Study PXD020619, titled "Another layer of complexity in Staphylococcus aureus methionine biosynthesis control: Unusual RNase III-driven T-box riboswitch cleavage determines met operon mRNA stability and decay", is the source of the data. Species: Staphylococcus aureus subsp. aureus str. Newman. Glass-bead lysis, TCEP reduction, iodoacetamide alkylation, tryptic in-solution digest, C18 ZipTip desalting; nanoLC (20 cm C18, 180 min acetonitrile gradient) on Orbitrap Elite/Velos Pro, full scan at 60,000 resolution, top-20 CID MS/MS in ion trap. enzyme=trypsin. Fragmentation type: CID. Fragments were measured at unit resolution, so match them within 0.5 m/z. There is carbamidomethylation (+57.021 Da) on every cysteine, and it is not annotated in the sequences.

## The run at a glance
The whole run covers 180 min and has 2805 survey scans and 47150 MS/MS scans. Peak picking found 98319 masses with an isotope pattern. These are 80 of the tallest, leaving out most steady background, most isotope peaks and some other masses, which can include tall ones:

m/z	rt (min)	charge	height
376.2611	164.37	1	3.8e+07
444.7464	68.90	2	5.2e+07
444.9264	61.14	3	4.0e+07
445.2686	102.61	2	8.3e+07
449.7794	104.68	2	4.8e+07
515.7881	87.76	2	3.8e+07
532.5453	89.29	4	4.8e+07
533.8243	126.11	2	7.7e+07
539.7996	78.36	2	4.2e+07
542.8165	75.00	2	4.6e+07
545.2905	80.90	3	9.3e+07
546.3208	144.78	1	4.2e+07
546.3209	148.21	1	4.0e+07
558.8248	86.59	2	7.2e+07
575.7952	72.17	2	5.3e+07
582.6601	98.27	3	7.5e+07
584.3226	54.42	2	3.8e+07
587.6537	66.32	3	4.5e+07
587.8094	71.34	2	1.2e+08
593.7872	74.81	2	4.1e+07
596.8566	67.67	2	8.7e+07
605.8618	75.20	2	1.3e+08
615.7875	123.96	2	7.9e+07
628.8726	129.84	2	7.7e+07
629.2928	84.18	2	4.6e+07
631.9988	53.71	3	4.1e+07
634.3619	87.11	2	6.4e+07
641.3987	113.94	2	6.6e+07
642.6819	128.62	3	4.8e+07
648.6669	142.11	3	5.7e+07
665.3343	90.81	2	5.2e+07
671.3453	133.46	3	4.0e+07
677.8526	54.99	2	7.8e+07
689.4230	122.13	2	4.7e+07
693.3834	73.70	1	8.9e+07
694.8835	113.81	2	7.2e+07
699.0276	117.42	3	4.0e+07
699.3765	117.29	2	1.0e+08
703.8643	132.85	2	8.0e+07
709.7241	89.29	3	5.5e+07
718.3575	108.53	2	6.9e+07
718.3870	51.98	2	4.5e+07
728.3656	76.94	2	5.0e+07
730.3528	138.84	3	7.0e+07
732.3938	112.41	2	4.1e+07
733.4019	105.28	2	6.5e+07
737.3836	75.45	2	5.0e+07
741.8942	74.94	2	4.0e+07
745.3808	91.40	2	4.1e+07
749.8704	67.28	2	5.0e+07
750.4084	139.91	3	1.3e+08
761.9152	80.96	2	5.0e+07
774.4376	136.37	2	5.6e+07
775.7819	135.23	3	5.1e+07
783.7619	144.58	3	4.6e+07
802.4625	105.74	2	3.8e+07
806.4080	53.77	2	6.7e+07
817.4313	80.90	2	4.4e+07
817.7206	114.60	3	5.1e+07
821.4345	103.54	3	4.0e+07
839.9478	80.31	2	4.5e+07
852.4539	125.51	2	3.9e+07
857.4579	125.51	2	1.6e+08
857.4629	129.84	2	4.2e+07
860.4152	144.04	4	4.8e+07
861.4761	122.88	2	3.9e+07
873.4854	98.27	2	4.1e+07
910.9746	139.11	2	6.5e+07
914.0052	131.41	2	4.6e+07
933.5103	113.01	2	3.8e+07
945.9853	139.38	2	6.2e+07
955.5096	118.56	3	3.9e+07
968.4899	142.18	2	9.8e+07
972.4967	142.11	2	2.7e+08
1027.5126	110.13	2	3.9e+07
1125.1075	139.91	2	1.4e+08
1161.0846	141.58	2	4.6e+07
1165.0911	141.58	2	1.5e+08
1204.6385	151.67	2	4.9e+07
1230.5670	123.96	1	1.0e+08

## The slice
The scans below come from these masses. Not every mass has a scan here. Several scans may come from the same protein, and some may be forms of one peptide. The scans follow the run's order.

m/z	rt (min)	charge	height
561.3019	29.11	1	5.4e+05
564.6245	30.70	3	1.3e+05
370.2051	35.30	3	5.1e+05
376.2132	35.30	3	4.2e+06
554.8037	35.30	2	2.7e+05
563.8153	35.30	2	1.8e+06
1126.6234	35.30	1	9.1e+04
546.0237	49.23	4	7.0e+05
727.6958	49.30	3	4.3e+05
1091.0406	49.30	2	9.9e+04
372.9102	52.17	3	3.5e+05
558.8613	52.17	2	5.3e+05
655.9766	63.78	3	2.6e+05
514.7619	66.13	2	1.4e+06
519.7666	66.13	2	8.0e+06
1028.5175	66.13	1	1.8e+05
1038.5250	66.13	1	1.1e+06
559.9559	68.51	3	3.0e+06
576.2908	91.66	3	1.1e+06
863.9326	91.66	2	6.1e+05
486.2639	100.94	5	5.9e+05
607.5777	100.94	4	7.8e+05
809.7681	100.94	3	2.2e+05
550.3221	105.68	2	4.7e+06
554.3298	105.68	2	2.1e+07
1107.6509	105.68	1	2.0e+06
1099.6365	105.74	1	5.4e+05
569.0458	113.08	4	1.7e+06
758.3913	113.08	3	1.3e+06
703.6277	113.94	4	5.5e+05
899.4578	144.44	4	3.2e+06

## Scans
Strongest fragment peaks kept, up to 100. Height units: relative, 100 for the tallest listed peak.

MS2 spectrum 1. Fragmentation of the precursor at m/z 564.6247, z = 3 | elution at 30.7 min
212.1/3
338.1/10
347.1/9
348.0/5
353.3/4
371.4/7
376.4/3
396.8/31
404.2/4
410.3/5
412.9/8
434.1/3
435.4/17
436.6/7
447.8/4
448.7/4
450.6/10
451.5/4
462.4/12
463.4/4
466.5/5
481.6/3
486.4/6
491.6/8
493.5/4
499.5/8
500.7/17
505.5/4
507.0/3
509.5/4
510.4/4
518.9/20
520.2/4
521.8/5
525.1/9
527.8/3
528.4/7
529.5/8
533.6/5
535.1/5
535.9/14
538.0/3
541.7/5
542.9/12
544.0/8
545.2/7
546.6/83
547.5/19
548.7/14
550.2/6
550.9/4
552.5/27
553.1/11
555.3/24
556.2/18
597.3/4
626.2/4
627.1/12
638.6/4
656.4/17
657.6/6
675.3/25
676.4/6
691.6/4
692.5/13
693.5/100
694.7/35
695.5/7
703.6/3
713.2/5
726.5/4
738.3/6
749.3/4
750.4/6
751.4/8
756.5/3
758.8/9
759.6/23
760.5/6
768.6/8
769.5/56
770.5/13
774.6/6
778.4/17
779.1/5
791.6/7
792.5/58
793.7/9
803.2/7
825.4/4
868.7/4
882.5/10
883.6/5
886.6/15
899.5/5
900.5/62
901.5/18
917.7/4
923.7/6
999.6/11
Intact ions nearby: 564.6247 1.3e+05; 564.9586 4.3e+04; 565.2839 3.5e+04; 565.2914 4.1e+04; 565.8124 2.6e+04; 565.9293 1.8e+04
Peptide call: SSEK[Label:13C(6)15N(2)]TDLMVEESK[Label:13C(6)15N(2)]GK[Label:13C(6)15N(2)]
Posterior probability: 99%
Protein: 6-phosphogluconate dehydrogenase, decarboxylating (gnd, P63334)
Fragment assignments:
- 396.8: y7 2+
- 435.4: y4
- 462.4: y8 2+
- 518.9: y9 2+
- 535.9: y14 3+
- 627.1: y11 2+
- 656.4: b6
- 657.6: b6 M+1
- 693.5: y6
- 759.6: y13 2+
- 769.5: b14 2+ or b7
- 792.5: y7
- 793.7: y7 M+1
- 882.5: b8-H2O
- 883.6: b8-H2O M+1
- 900.5: b8
- 901.5: b8 M+1
- 999.6: b9

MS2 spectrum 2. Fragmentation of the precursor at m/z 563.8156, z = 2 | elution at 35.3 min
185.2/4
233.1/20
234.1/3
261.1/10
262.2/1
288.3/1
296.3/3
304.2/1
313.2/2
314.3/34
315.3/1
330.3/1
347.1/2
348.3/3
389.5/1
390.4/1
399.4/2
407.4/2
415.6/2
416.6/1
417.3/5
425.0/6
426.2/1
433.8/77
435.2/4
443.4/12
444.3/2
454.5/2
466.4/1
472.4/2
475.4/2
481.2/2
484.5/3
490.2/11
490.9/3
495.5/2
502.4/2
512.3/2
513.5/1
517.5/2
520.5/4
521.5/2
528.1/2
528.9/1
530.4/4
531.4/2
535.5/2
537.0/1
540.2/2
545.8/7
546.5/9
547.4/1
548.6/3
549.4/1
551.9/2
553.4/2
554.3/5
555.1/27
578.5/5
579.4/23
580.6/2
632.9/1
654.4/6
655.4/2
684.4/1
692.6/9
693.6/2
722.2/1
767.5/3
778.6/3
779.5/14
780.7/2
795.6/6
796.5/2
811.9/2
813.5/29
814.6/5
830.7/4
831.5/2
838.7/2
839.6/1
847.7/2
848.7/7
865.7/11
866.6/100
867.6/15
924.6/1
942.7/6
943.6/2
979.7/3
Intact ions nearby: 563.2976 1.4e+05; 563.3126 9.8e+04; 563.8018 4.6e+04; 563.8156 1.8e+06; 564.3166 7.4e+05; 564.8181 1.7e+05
Peptide call: FISSIK[Label:13C(6)15N(2)]EER[Label:13C(6)15N(4)]
Posterior probability: 99%
Protein: 6-phosphogluconate dehydrogenase, decarboxylating (gnd, P63334)
Fragment assignments:
- 185.2: y1
- 233.1: a2
- 261.1: b2
- 296.3: y2-H2O
- 314.3: y2
- 348.3: b3
- 417.3: b4-H2O
- 433.8: y7 2+
- 435.2: b4
- 443.4: y3
- 444.3: y3 M+1
- 490.2: y8 2+
- 530.4: b5-H2O
- 555.1: p-H2O 2+
- 579.4: y4
- 692.6: y5
- 693.6: y5 M+1
- 779.5: y6
- 780.7: y6 M+1
- 795.6: b7-H2O
- 813.5: b7
- 814.6: b7 M+1
- 866.6: y7
- 867.6: y7 M+1
- 942.7: b8
- 943.6: b8 M+1
- 979.7: y8

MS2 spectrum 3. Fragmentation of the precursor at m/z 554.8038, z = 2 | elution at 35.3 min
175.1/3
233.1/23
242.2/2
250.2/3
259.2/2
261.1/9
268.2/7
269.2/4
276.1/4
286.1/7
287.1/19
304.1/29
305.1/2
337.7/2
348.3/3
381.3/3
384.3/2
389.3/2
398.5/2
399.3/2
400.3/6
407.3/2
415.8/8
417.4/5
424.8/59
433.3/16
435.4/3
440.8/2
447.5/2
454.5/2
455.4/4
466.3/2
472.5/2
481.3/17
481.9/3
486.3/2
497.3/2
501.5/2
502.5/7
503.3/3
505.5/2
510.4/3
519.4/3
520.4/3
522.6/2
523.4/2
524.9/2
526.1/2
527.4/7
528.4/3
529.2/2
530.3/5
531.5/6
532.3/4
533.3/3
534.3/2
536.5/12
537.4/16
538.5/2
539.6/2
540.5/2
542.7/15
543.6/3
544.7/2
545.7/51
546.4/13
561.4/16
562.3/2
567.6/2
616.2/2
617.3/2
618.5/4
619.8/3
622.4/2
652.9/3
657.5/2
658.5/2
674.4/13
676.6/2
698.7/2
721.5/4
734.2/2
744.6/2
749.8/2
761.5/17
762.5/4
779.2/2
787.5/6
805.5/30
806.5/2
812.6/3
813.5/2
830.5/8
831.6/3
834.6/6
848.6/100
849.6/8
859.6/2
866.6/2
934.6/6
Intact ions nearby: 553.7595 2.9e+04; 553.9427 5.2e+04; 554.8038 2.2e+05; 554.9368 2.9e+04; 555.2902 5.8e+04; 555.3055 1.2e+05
Relative to scan 2, this peptide measures about 18.02 Da lighter. Recurring here: scan 2's b2, b3 and b4. Moved by the same mass, divided by the ion's charge: scan 2's y4 to 561.4, y5 to 674.4, y6 to 761.5, y7 to 848.6, y7 2+ to 424.8.
Peptide call: FISSIKEER
Posterior probability: 99%
Protein: 6-phosphogluconate dehydrogenase, decarboxylating (gnd, P63334)
Fragment assignments:
- 175.1: y1
- 233.1: a2
- 261.1: b2
- 287.1: y2-NH3
- 304.1: y2
- 348.3: b3
- 424.8: y7 2+
- 433.3: y3
- 435.4: b4
- 481.3: y8 2+
- 520.4: a5
- 530.3: b5-H2O
- 545.7: p-H2O 2+
- 561.4: y4
- 562.3: y4 M+1
- 658.5: b6-H2O
- 674.4: y5
- 761.5: y6
- 762.5: y6 M+1
- 787.5: b7-H2O
- 805.5: b7
- 806.5: b7 M+1
- 830.5: y7-H2O
- 831.6: y7-H2O M+1
- 848.6: y7
- 849.6: y7 M+1
- 934.6: b8

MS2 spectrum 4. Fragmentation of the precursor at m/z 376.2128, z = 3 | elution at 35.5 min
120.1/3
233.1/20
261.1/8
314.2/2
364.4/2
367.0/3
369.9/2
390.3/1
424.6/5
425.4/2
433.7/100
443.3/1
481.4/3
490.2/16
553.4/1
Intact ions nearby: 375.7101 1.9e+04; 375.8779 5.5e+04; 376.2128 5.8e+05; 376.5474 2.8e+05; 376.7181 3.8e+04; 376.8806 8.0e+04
Same neutral mass as scan 2, at another charge and at about the same time. The peaks in common include scan 2's b2, y2, y3, y7 2+ and y8 2+.
Peptide call: FISSIK[Label:13C(6)15N(2)]EER[Label:13C(6)15N(4)]
Posterior probability: 99%
Protein: 6-phosphogluconate dehydrogenase, decarboxylating (gnd, P63334)
Fragment assignments:
- 233.1: a2
- 261.1: b2
- 314.2: y2
- 433.7: y7 2+
- 443.3: y3
- 481.4: y8-H2O 2+
- 490.2: y8 2+

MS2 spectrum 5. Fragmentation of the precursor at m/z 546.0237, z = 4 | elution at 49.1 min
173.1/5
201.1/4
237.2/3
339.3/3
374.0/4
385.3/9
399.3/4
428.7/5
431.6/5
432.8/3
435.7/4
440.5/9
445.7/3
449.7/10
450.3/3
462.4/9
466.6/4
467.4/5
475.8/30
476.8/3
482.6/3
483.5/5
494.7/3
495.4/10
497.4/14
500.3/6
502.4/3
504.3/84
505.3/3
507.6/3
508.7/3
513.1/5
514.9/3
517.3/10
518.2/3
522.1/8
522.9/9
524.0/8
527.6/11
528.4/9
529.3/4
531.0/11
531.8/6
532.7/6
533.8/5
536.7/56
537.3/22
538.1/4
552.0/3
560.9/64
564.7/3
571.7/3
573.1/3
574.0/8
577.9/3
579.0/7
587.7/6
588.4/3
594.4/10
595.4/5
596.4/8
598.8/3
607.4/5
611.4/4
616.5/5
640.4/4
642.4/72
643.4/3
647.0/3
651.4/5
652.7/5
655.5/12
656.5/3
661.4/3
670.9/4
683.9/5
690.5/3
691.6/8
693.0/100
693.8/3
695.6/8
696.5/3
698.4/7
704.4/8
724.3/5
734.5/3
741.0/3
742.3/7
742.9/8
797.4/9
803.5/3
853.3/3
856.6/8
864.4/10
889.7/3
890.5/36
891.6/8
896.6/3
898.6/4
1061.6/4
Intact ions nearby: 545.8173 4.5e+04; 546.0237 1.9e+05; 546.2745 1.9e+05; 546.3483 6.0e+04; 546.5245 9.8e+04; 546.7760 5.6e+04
Peptide call: AK[Label:13C(6)15N(2)]DGASCVTYIGPNGAGHYVK[Label:13C(6)15N(2)]
Posterior probability: 99%
Protein: 6-phosphogluconate dehydrogenase, decarboxylating (gnd, P63334)
Fragment assignments:
- 449.7: b9 2+
- 462.4: y13 3+
- 475.8: y9 2+
- 495.4: y14 3+ or y10-H2O 2+
- 504.3: y10 2+
- 531.0: b10 2+
- 537.3: y4-NH3
- 560.9: y11 2+
- 594.4: y5-NH3
- 595.4: y5-NH3 M+1
- 611.4: y5
- 642.4: y12 2+
- 693.0: y13 2+
- 797.4: b8
- 853.3: y8
- 898.6: b9
- 1061.6: b10

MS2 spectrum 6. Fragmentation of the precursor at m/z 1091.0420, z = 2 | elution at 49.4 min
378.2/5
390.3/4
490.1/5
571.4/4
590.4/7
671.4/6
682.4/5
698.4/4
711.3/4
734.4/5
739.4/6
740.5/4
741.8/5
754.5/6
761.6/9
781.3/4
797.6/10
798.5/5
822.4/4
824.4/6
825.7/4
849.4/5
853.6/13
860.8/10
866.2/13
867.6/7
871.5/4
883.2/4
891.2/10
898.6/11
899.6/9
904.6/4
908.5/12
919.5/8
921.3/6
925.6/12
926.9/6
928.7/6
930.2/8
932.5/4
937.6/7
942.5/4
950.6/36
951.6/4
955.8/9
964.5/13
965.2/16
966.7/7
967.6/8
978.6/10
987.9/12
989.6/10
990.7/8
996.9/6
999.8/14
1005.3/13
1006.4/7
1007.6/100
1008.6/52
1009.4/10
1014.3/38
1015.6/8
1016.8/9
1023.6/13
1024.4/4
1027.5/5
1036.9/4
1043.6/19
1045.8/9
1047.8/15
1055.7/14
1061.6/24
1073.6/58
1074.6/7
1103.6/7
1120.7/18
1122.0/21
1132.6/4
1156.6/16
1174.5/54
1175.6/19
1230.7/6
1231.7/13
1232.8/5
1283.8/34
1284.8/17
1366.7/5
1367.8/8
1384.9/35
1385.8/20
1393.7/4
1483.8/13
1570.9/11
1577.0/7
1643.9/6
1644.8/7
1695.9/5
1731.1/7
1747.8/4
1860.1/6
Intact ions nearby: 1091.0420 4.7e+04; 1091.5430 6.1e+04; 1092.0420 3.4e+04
Same neutral mass as scan 5, at another charge and at about the same time. Shared peaks include scan 5's b8, b9, b10 and y8.
Peptide call: AK[Label:13C(6)15N(2)]DGASCVTYIGPNGAGHYVK[Label:13C(6)15N(2)]
Posterior probability: 99%
Protein: 6-phosphogluconate dehydrogenase, decarboxylating (gnd, P63334)
Fragment assignments:
- 682.4: y6
- 698.4: b7
- 739.4: y7
- 740.5: y7 M+1
- 797.6: b8
- 798.5: b8 M+1
- 853.6: y8
- 866.2: y16 2+
- 898.6: b9
- 930.2: y18 2+
- 932.5: y9-H2O
- 950.6: y9
- 951.6: y9 M+1
- 978.6: y19-H2O 2+
- 989.6: y10-H2O
- 1007.6: y10
- 1008.6: y10 M+1
- 1014.3: b20 2+
- 1043.6: b10-H2O
- 1055.7: y20 2+
- 1061.6: b10
- 1103.6: y11-NH3
- 1120.7: y11
- 1156.6: b11-H2O
- 1174.5: b11
- 1175.6: b11 M+1
- 1231.7: b12
- 1232.8: b12 M+1
- 1283.8: y12
- 1284.8: y12 M+1
- 1366.7: y13-H2O
- 1367.8: y13-NH3
- 1384.9: y13
- 1385.8: y13 M+1
- 1483.8: y14
- 1570.9: b16
- 1643.9: y15
- 1644.8: y15 M+1
- 1731.1: y16
- 1747.8: b18-NH3

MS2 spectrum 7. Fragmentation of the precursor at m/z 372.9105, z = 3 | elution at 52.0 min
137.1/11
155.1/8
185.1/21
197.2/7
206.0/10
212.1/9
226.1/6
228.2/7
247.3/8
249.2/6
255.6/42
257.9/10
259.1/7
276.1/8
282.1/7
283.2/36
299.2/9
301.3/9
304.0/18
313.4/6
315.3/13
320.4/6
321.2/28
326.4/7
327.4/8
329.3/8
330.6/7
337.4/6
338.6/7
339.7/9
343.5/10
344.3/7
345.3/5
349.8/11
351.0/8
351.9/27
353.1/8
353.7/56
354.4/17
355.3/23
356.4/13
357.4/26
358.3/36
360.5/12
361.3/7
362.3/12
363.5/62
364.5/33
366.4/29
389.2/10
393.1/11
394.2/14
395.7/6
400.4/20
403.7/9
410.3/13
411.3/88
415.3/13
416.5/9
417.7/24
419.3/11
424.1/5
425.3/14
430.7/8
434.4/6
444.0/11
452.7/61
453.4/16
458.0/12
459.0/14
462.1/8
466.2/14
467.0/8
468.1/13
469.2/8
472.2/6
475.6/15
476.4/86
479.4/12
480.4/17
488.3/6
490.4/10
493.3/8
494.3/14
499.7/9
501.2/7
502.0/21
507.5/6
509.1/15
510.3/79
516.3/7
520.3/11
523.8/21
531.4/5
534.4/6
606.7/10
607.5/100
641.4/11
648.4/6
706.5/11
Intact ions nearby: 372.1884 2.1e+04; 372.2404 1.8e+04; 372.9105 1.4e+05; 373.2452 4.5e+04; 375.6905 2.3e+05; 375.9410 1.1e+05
Peptide call: K[Label:13C(6)15N(2)]ILLMVQAGK[Label:13C(6)15N(2)]
Posterior probability: 99%
Protein: 6-phosphogluconate dehydrogenase, decarboxylating (gnd, P63334)
Fragment assignments:
- 137.1: y1-H2O
- 155.1: y1
- 212.1: y2
- 255.6: y5 2+
- 283.2: y3
- 321.2: y6 2+
- 353.7: b6 2+
- 411.3: y4
- 434.4: y8 2+
- 453.4: b8 2+
- 476.4: b4
- 493.3: y5-NH3
- 510.3: y5
- 607.5: b5
- 641.4: y6
- 706.5: b6

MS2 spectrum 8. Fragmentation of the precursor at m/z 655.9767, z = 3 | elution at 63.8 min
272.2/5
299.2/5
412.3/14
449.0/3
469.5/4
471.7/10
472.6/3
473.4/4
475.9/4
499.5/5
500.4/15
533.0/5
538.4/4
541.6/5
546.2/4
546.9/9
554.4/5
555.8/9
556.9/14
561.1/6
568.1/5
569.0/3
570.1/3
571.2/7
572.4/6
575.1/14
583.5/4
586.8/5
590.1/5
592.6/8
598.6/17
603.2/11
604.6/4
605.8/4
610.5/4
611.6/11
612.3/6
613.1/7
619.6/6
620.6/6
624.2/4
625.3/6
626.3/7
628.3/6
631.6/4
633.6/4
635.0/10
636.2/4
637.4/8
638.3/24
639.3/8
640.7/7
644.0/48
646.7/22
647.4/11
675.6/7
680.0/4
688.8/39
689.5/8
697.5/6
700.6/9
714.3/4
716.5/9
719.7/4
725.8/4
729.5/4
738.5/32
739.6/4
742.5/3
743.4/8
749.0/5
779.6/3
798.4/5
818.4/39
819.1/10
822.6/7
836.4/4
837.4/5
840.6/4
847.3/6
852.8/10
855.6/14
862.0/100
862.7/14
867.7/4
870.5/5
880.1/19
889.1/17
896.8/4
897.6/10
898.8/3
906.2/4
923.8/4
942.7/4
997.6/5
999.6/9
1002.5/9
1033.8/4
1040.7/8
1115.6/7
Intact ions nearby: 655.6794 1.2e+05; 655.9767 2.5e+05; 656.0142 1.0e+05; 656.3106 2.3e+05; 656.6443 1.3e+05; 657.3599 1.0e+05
Peptide call: DGASCVTYIGPNGAGHYVK
Posterior probability: 99%
Protein: 6-phosphogluconate dehydrogenase, decarboxylating (gnd, P63334)
Fragment assignments:
- 471.7: y9 2+
- 500.4: y10 2+
- 556.9: y11 2+
- 575.1: y16 3+
- 590.1: b6
- 603.2: y5
- 638.3: y12 2+
- 646.7: b13 2+
- 688.8: y13 2+
- 738.5: y14 2+
- 818.4: y15 2+
- 862.0: y16 2+
- 897.6: y17 2+
- 999.6: y10

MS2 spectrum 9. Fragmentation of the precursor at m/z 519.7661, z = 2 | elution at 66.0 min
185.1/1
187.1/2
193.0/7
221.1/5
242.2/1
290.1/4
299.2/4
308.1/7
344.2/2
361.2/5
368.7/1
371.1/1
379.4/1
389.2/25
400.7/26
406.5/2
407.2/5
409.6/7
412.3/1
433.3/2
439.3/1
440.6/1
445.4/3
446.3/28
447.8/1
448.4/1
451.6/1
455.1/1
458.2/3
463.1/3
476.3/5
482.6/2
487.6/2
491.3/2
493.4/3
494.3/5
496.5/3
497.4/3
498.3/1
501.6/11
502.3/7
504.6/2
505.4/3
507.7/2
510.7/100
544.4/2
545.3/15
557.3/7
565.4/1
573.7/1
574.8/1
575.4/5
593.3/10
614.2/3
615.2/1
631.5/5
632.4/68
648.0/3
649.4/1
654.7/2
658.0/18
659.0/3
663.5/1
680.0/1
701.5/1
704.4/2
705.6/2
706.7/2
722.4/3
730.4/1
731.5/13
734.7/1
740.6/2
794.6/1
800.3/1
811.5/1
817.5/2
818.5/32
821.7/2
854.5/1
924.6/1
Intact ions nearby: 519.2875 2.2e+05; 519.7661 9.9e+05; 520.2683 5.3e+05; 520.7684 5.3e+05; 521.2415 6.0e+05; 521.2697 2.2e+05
Peptide call: GYSVSVFNR[Label:13C(6)15N(4)]
Posterior probability: 99%
Protein: 6-phosphogluconate dehydrogenase, decarboxylating (gnd, P63334)
Fragment assignments:
- 193.0: a2
- 221.1: b2
- 290.1: b3-H2O
- 299.2: y2
- 308.1: b3
- 389.2: b4-H2O
- 400.7: y7-H2O 2+
- 407.2: b4
- 446.3: y3
- 476.3: b5-H2O
- 491.3: y8 2+
- 494.3: b5
- 510.7: p-H2O 2+
- 545.3: y4
- 575.4: b6-H2O
- 593.3: b6
- 632.4: y5
- 722.4: b7-H2O
- 731.5: y6
- 818.5: y7

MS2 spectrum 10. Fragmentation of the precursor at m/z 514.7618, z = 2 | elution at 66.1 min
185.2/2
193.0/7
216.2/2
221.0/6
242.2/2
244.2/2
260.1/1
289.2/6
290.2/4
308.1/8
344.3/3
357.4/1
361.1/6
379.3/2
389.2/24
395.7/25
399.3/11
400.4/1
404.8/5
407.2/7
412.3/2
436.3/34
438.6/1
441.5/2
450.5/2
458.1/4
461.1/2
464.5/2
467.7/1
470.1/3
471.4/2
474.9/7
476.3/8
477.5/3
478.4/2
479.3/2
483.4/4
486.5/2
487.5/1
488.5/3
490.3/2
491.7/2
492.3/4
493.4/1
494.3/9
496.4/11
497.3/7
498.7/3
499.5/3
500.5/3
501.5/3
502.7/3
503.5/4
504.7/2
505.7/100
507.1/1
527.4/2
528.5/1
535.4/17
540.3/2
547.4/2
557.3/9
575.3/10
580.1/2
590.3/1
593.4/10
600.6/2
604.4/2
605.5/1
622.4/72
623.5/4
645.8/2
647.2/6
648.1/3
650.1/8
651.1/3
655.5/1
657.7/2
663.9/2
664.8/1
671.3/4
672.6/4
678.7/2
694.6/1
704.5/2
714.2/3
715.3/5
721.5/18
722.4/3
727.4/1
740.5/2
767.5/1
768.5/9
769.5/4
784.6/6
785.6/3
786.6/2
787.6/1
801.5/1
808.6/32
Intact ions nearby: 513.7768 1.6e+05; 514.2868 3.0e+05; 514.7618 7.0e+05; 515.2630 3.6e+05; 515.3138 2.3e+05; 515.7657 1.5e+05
Relative to scan 9, this peptide measures about 10.01 Da lighter. The peaks in common include scan 9's b3, b4, b5 and b6. Shifted by that mass: scan 9's y2 to 289.2, y3 to 436.3, y4 to 535.4, y5 to 622.4, y6 to 721.5.
Peptide call: GYSVSVFNR
Posterior probability: 99%
Protein: 6-phosphogluconate dehydrogenase, decarboxylating (gnd, P63334)
Fragment assignments:
- 289.2: y2
- 308.1: b3
- 389.2: b4-H2O
- 395.7: y7-H2O 2+
- 407.2: b4
- 436.3: y3
- 476.3: b5-H2O
- 494.3: b5
- 505.7: p-H2O 2+
- 535.4: y4
- 575.3: b6-H2O
- 593.4: b6
- 622.4: y5
- 623.5: y5 M+1
- 704.5: y6-NH3
- 721.5: y6
- 740.5: b7
- 808.6: y7

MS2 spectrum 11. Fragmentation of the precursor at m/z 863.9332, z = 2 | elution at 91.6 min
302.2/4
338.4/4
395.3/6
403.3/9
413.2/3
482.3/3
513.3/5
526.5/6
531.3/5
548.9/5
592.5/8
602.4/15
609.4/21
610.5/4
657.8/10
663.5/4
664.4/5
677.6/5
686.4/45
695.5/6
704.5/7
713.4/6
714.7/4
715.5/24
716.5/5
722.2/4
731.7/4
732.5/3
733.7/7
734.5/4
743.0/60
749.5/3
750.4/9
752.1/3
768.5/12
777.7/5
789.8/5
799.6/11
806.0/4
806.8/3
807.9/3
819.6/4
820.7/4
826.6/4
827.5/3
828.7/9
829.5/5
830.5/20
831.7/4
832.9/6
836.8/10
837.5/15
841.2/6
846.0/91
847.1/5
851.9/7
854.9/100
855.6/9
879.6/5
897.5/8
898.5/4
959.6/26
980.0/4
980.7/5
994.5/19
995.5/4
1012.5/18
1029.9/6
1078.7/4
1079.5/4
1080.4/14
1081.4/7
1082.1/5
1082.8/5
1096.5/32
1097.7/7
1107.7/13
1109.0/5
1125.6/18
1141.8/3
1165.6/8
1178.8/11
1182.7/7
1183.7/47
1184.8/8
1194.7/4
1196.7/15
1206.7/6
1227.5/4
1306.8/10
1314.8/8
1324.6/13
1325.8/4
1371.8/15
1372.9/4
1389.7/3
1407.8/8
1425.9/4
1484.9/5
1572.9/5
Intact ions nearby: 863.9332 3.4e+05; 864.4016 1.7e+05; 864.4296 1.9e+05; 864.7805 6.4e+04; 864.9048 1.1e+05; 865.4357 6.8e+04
Peptide call: ELLGMSHEDIAQTFK[Label:13C(6)15N(2)]
Posterior probability: 99%
Protein: 6-phosphogluconate dehydrogenase, decarboxylating (gnd, P63334)
Fragment assignments:
- 302.2: y2
- 338.4: b3-H2O
- 395.3: b4-H2O
- 403.3: y3
- 413.2: b4
- 513.3: y4-H2O
- 531.3: y4
- 548.9: y9 2+
- 592.5: y10 2+
- 602.4: y5
- 657.8: y11 2+
- 686.4: y12 2+
- 715.5: y6
- 716.5: y6 M+1
- 743.0: y13 2+
- 750.4: b7-H2O
- 768.5: b7
- 799.6: y14 2+
- 830.5: y7
- 831.7: y7 M+1
- 854.9: p-H2O 2+
- 879.6: b8-H2O
- 897.5: b8
- 898.5: b8 M+1
- 959.6: y8
- 994.5: b9-H2O
- 995.5: b9-H2O M+1
- 1012.5: b9
- 1078.7: y9-H2O
- 1096.5: y9
- 1107.7: b10-H2O
- 1125.6: b10
- 1165.6: y10-H2O
- 1178.8: b11-H2O
- 1183.7: y10
- 1184.8: y10 M+1
- 1196.7: b11
- 1314.8: y11
- 1324.6: b12
- 1371.8: y12
- 1372.9: y12 M+1
- 1407.8: b13-H2O
- 1484.9: y13
- 1572.9: b14

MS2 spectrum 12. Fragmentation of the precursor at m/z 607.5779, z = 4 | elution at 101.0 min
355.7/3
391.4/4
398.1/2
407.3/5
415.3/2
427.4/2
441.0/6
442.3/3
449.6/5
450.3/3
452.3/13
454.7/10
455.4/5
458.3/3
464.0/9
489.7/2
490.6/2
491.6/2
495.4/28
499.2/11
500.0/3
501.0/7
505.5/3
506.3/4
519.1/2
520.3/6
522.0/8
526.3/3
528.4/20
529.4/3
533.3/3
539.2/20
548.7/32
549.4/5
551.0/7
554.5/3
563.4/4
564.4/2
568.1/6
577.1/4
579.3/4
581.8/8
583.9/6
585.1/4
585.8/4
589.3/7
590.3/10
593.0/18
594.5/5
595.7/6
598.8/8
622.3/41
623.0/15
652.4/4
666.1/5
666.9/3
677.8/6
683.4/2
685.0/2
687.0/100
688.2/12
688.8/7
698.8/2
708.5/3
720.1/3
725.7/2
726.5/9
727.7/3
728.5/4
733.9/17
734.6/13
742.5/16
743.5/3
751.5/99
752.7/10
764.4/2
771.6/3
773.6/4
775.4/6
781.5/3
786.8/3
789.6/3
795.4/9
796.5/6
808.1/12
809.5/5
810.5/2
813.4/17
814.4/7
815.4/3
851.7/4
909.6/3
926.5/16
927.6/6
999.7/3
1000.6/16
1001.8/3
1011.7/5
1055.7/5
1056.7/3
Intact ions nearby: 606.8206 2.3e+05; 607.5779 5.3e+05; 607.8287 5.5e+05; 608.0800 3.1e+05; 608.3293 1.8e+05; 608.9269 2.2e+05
Peptide call: NIHPTYSLEEFVNSLEK[Label:13C(6)15N(2)]PR[Label:13C(6)15N(4)]K[Label:13C(6)15N(2)]
Posterior probability: 99%
Protein: 6-phosphogluconate dehydrogenase, decarboxylating (gnd, P63334)
Fragment assignments:
- 464.0: b8 2+
- 528.4: b9 2+
- 539.2: y13 3+
- 548.7: y9 2+
- 554.5: y4
- 563.4: b5
- 593.0: b10 2+
- 622.3: y10 2+
- 687.0: y11 2+
- 726.5: b6
- 727.7: b6 M+1
- 742.5: y12-H2O 2+
- 751.5: y12 2+
- 795.4: b7-H2O
- 808.1: y13 2+
- 813.4: b7
- 814.4: b7 M+1
- 926.5: b8
- 927.6: b8 M+1
- 1055.7: b9
- 1056.7: b9 M+1

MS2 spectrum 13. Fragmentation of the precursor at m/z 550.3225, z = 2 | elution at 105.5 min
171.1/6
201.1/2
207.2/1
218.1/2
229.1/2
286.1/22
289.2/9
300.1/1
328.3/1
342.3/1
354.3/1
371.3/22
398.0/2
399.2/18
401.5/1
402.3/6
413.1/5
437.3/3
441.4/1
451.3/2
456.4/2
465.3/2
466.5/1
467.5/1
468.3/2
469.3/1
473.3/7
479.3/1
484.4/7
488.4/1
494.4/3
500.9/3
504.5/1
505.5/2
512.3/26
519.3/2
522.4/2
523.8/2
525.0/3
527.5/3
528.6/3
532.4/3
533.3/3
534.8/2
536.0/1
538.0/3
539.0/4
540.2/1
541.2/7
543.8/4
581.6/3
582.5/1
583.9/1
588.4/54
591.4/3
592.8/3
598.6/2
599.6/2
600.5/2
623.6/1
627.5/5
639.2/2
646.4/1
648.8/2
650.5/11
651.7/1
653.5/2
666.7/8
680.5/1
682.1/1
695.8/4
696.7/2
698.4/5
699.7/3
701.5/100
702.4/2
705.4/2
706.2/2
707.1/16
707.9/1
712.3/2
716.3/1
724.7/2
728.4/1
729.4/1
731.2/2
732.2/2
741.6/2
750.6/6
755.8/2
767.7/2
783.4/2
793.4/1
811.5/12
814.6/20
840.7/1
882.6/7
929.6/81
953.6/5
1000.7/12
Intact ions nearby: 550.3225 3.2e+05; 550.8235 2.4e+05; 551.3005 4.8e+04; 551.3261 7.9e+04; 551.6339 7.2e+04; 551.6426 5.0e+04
Peptide call: VADILDAIAAK
Posterior probability: 99%
Protein: 6-phosphogluconate dehydrogenase, decarboxylating (gnd, P63334)
Fragment assignments:
- 171.1: b2
- 218.1: y2
- 286.1: b3
- 289.2: y3
- 371.3: a4
- 399.2: b4
- 402.3: y4
- 465.3: y9 2+
- 473.3: y5
- 494.4: b5-H2O
- 500.9: y10 2+
- 512.3: b5
- 588.4: y6
- 627.5: b6
- 698.4: b7
- 701.5: y7
- 702.4: y7 M+1
- 811.5: b8
- 814.6: y8
- 882.6: b9
- 929.6: y9
- 953.6: b10
- 1000.7: y10

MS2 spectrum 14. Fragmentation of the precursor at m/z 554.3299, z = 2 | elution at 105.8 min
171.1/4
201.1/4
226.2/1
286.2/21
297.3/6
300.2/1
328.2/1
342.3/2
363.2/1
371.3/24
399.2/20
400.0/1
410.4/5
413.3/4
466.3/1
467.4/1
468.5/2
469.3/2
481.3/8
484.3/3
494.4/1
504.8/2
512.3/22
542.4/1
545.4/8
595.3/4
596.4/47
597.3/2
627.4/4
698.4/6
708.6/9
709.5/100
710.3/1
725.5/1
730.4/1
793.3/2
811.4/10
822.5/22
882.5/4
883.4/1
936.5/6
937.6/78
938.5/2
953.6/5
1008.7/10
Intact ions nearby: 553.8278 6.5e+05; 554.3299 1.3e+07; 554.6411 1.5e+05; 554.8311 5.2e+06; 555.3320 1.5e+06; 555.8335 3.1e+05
Against scan 13, this peptide measures about 8.01 Da heavier. Recurring here: that scan's b3, b4, b5, b6, b7, b8, b9 and b10. Moved by the same mass: scan 13's y2 to 226.2, y3 to 297.3, y4 to 410.4, y5 to 481.3, y6 to 596.4.
Peptide call: VADILDAIAAK[Label:13C(6)15N(2)]
Posterior probability: 99%
Protein: 6-phosphogluconate dehydrogenase, decarboxylating (gnd, P63334)
Fragment assignments:
- 171.1: b2
- 226.2: y2
- 286.2: b3
- 297.3: y3
- 371.3: a4
- 399.2: b4
- 410.4: y4
- 469.3: y9 2+
- 481.3: y5
- 484.3: a5
- 504.8: y10 2+
- 512.3: b5
- 545.4: p-H2O 2+
- 596.4: y6
- 597.3: y6 M+1
- 627.4: b6
- 698.4: b7
- 709.5: y7
- 811.4: b8
- 822.5: y8
- 882.5: b9
- 883.4: b9 M+1
- 936.5: b10-NH3
- 937.6: y9
- 938.5: y9 M+1
- 953.6: b10
- 1008.7: y10

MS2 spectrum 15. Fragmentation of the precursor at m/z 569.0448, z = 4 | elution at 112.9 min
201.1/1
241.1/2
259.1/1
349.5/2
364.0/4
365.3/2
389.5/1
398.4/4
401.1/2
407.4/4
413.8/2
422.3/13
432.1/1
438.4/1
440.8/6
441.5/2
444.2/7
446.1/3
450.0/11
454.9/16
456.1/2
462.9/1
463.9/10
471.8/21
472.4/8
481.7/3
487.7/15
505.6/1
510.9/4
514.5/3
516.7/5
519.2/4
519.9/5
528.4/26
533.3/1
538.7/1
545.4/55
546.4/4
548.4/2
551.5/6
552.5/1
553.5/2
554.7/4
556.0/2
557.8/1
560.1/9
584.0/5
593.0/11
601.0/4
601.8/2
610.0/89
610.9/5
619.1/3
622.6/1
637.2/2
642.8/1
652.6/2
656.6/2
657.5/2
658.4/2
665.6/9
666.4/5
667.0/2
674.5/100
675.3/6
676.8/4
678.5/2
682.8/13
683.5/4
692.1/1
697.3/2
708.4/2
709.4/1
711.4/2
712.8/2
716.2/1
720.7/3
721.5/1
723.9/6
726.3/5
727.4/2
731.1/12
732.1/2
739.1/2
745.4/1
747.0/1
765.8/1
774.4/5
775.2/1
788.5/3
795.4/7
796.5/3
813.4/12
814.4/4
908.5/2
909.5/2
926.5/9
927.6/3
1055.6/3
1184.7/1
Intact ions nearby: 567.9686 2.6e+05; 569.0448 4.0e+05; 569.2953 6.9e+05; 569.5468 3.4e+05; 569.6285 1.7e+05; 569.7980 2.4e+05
Against scan 12, this peptide measures about 154.13 Da lighter. The peaks in common include scan 12's b6, b7, b8, b8 2+, b9, b9 2+ and b10 2+. Shifted by that mass, divided by the ion's charge: that scan's y9 2+ to 471.8 (y8 2+ here), y10 2+ to 545.4 (y9 2+ here), y11 2+ to 610.0 (y10 2+ here), y12 2+ to 674.5 (y11 2+ here), y13 2+ to 731.1 (y12 2+ here).
Peptide call: NIHPTYSLEEFVNSLEKPR
Posterior probability: 99%
Protein: 6-phosphogluconate dehydrogenase, decarboxylating (gnd, P63334)
Fragment assignments:
- 422.3: y7 2+
- 450.0: y11 3+
- 454.9: b8-H2O 2+
- 463.9: b8 2+
- 471.8: y8 2+
- 487.7: y12 3+
- 528.4: b9 2+
- 545.4: y9 2+
- 593.0: b10 2+
- 610.0: y10 2+
- 665.6: y11-H2O 2+
- 674.5: y11 2+
- 682.8: y17 3+
- 726.3: b6
- 727.4: b6 M+1
- 731.1: y12 2+
- 774.4: y13 2+
- 795.4: b7-H2O
- 796.5: b7-H2O M+1
- 813.4: b7
- 814.4: b7 M+1
- 908.5: b8-H2O
- 926.5: b8
- 927.6: b8 M+1
- 1055.6: b9

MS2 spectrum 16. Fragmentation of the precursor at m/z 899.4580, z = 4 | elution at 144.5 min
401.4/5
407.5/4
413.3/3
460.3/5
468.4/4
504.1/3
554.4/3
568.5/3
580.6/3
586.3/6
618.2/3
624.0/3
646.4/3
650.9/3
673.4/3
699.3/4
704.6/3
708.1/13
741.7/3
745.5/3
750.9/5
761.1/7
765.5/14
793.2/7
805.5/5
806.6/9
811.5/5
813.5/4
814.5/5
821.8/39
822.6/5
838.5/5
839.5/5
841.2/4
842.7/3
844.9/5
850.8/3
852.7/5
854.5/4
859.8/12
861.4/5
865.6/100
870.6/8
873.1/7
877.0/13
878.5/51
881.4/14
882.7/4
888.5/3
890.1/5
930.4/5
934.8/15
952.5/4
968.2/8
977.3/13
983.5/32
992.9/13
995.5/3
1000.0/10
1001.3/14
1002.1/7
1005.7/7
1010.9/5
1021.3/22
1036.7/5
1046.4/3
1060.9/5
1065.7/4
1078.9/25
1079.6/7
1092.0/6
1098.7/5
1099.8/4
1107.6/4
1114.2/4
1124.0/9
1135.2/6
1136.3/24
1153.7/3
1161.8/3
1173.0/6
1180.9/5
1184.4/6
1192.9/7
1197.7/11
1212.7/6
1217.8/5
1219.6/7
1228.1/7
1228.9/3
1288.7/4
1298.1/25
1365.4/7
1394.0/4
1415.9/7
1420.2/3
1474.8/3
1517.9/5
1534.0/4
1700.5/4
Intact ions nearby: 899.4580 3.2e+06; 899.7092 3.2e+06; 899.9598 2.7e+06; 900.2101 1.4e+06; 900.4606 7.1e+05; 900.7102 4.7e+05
Peptide call: ATDATIDSLLPLLDDGDILIDGGNTNYQDTIR[Label:13C(6)15N(4)]R[Label:13C(6)15N(4)]
Posterior probability: 99%
Protein: 6-phosphogluconate dehydrogenase, decarboxylating (gnd, P63334)
Fragment assignments:
- 460.3: b5
- 708.1: y12 2+
- 765.5: y13 2+
- 806.6: b16 2+
- 821.8: y14 2+
- 865.6: y23 3+
- 878.5: y15 2+
- 888.5: b9
- 977.3: b19 2+
- 983.5: b10-H2O or y17-H2O 2+
- 992.9: y17 2+
- 1001.3: b10
- 1002.1: b10 M+1
- 1021.3: y18 2+
- 1078.9: y19 2+
- 1136.3: y20 2+
- 1298.1: y23 2+

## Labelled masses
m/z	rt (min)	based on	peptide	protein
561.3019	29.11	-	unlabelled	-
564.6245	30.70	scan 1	SSEK[Label:13C(6)15N(2)]TDLMVEESK[Label:13C(6)15N(2)]GK[Label:13C(6)15N(2)]	gnd
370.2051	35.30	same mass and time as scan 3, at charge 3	FISSIKEER	gnd
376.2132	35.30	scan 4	FISSIK[Label:13C(6)15N(2)]EER[Label:13C(6)15N(4)]	gnd
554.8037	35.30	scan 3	FISSIKEER	gnd
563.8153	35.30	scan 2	FISSIK[Label:13C(6)15N(2)]EER[Label:13C(6)15N(4)]	gnd
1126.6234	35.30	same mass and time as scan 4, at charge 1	FISSIK[Label:13C(6)15N(2)]EER[Label:13C(6)15N(4)]	gnd
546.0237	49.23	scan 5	AK[Label:13C(6)15N(2)]DGASCVTYIGPNGAGHYVK[Label:13C(6)15N(2)]	gnd
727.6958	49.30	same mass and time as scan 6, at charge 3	AK[Label:13C(6)15N(2)]DGASCVTYIGPNGAGHYVK[Label:13C(6)15N(2)]	gnd
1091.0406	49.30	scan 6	AK[Label:13C(6)15N(2)]DGASCVTYIGPNGAGHYVK[Label:13C(6)15N(2)]	gnd
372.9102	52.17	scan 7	K[Label:13C(6)15N(2)]ILLMVQAGK[Label:13C(6)15N(2)]	gnd
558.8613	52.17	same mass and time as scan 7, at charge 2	K[Label:13C(6)15N(2)]ILLMVQAGK[Label:13C(6)15N(2)]	gnd
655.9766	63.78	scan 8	DGASCVTYIGPNGAGHYVK	gnd
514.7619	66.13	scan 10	GYSVSVFNR	gnd
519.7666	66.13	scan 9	GYSVSVFNR[Label:13C(6)15N(4)]	gnd
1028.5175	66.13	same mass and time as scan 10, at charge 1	GYSVSVFNR	gnd
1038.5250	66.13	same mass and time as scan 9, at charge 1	GYSVSVFNR[Label:13C(6)15N(4)]	gnd
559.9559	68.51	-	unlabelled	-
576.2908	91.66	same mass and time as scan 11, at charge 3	ELLGMSHEDIAQTFK[Label:13C(6)15N(2)]	gnd
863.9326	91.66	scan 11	ELLGMSHEDIAQTFK[Label:13C(6)15N(2)]	gnd
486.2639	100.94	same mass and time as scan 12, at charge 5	NIHPTYSLEEFVNSLEK[Label:13C(6)15N(2)]PR[Label:13C(6)15N(4)]K[Label:13C(6)15N(2)]	gnd
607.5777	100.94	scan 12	NIHPTYSLEEFVNSLEK[Label:13C(6)15N(2)]PR[Label:13C(6)15N(4)]K[Label:13C(6)15N(2)]	gnd
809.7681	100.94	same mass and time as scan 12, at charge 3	NIHPTYSLEEFVNSLEK[Label:13C(6)15N(2)]PR[Label:13C(6)15N(4)]K[Label:13C(6)15N(2)]	gnd
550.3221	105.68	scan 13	VADILDAIAAK	gnd
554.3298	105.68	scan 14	VADILDAIAAK[Label:13C(6)15N(2)]	gnd
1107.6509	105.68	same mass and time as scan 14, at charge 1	VADILDAIAAK[Label:13C(6)15N(2)]	gnd
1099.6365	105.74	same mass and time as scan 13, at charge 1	VADILDAIAAK	gnd
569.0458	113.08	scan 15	NIHPTYSLEEFVNSLEKPR	gnd
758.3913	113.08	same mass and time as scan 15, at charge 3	NIHPTYSLEEFVNSLEKPR	gnd
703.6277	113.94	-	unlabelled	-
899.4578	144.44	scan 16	ATDATIDSLLPLLDDGDILIDGGNTNYQDTIR[Label:13C(6)15N(4)]R[Label:13C(6)15N(4)]	gnd

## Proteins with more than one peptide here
- Scans 1, 2, 3, 4, 5, 6, 7, 8, 9, 10, 11, 12, 13, 14, 15 and 16: 11 peptides of 6-phosphogluconate dehydrogenase, decarboxylating (gnd, P63334). These scans cover residues 25-110, 151-182, 205-219 and 287-295 of its 468 residues.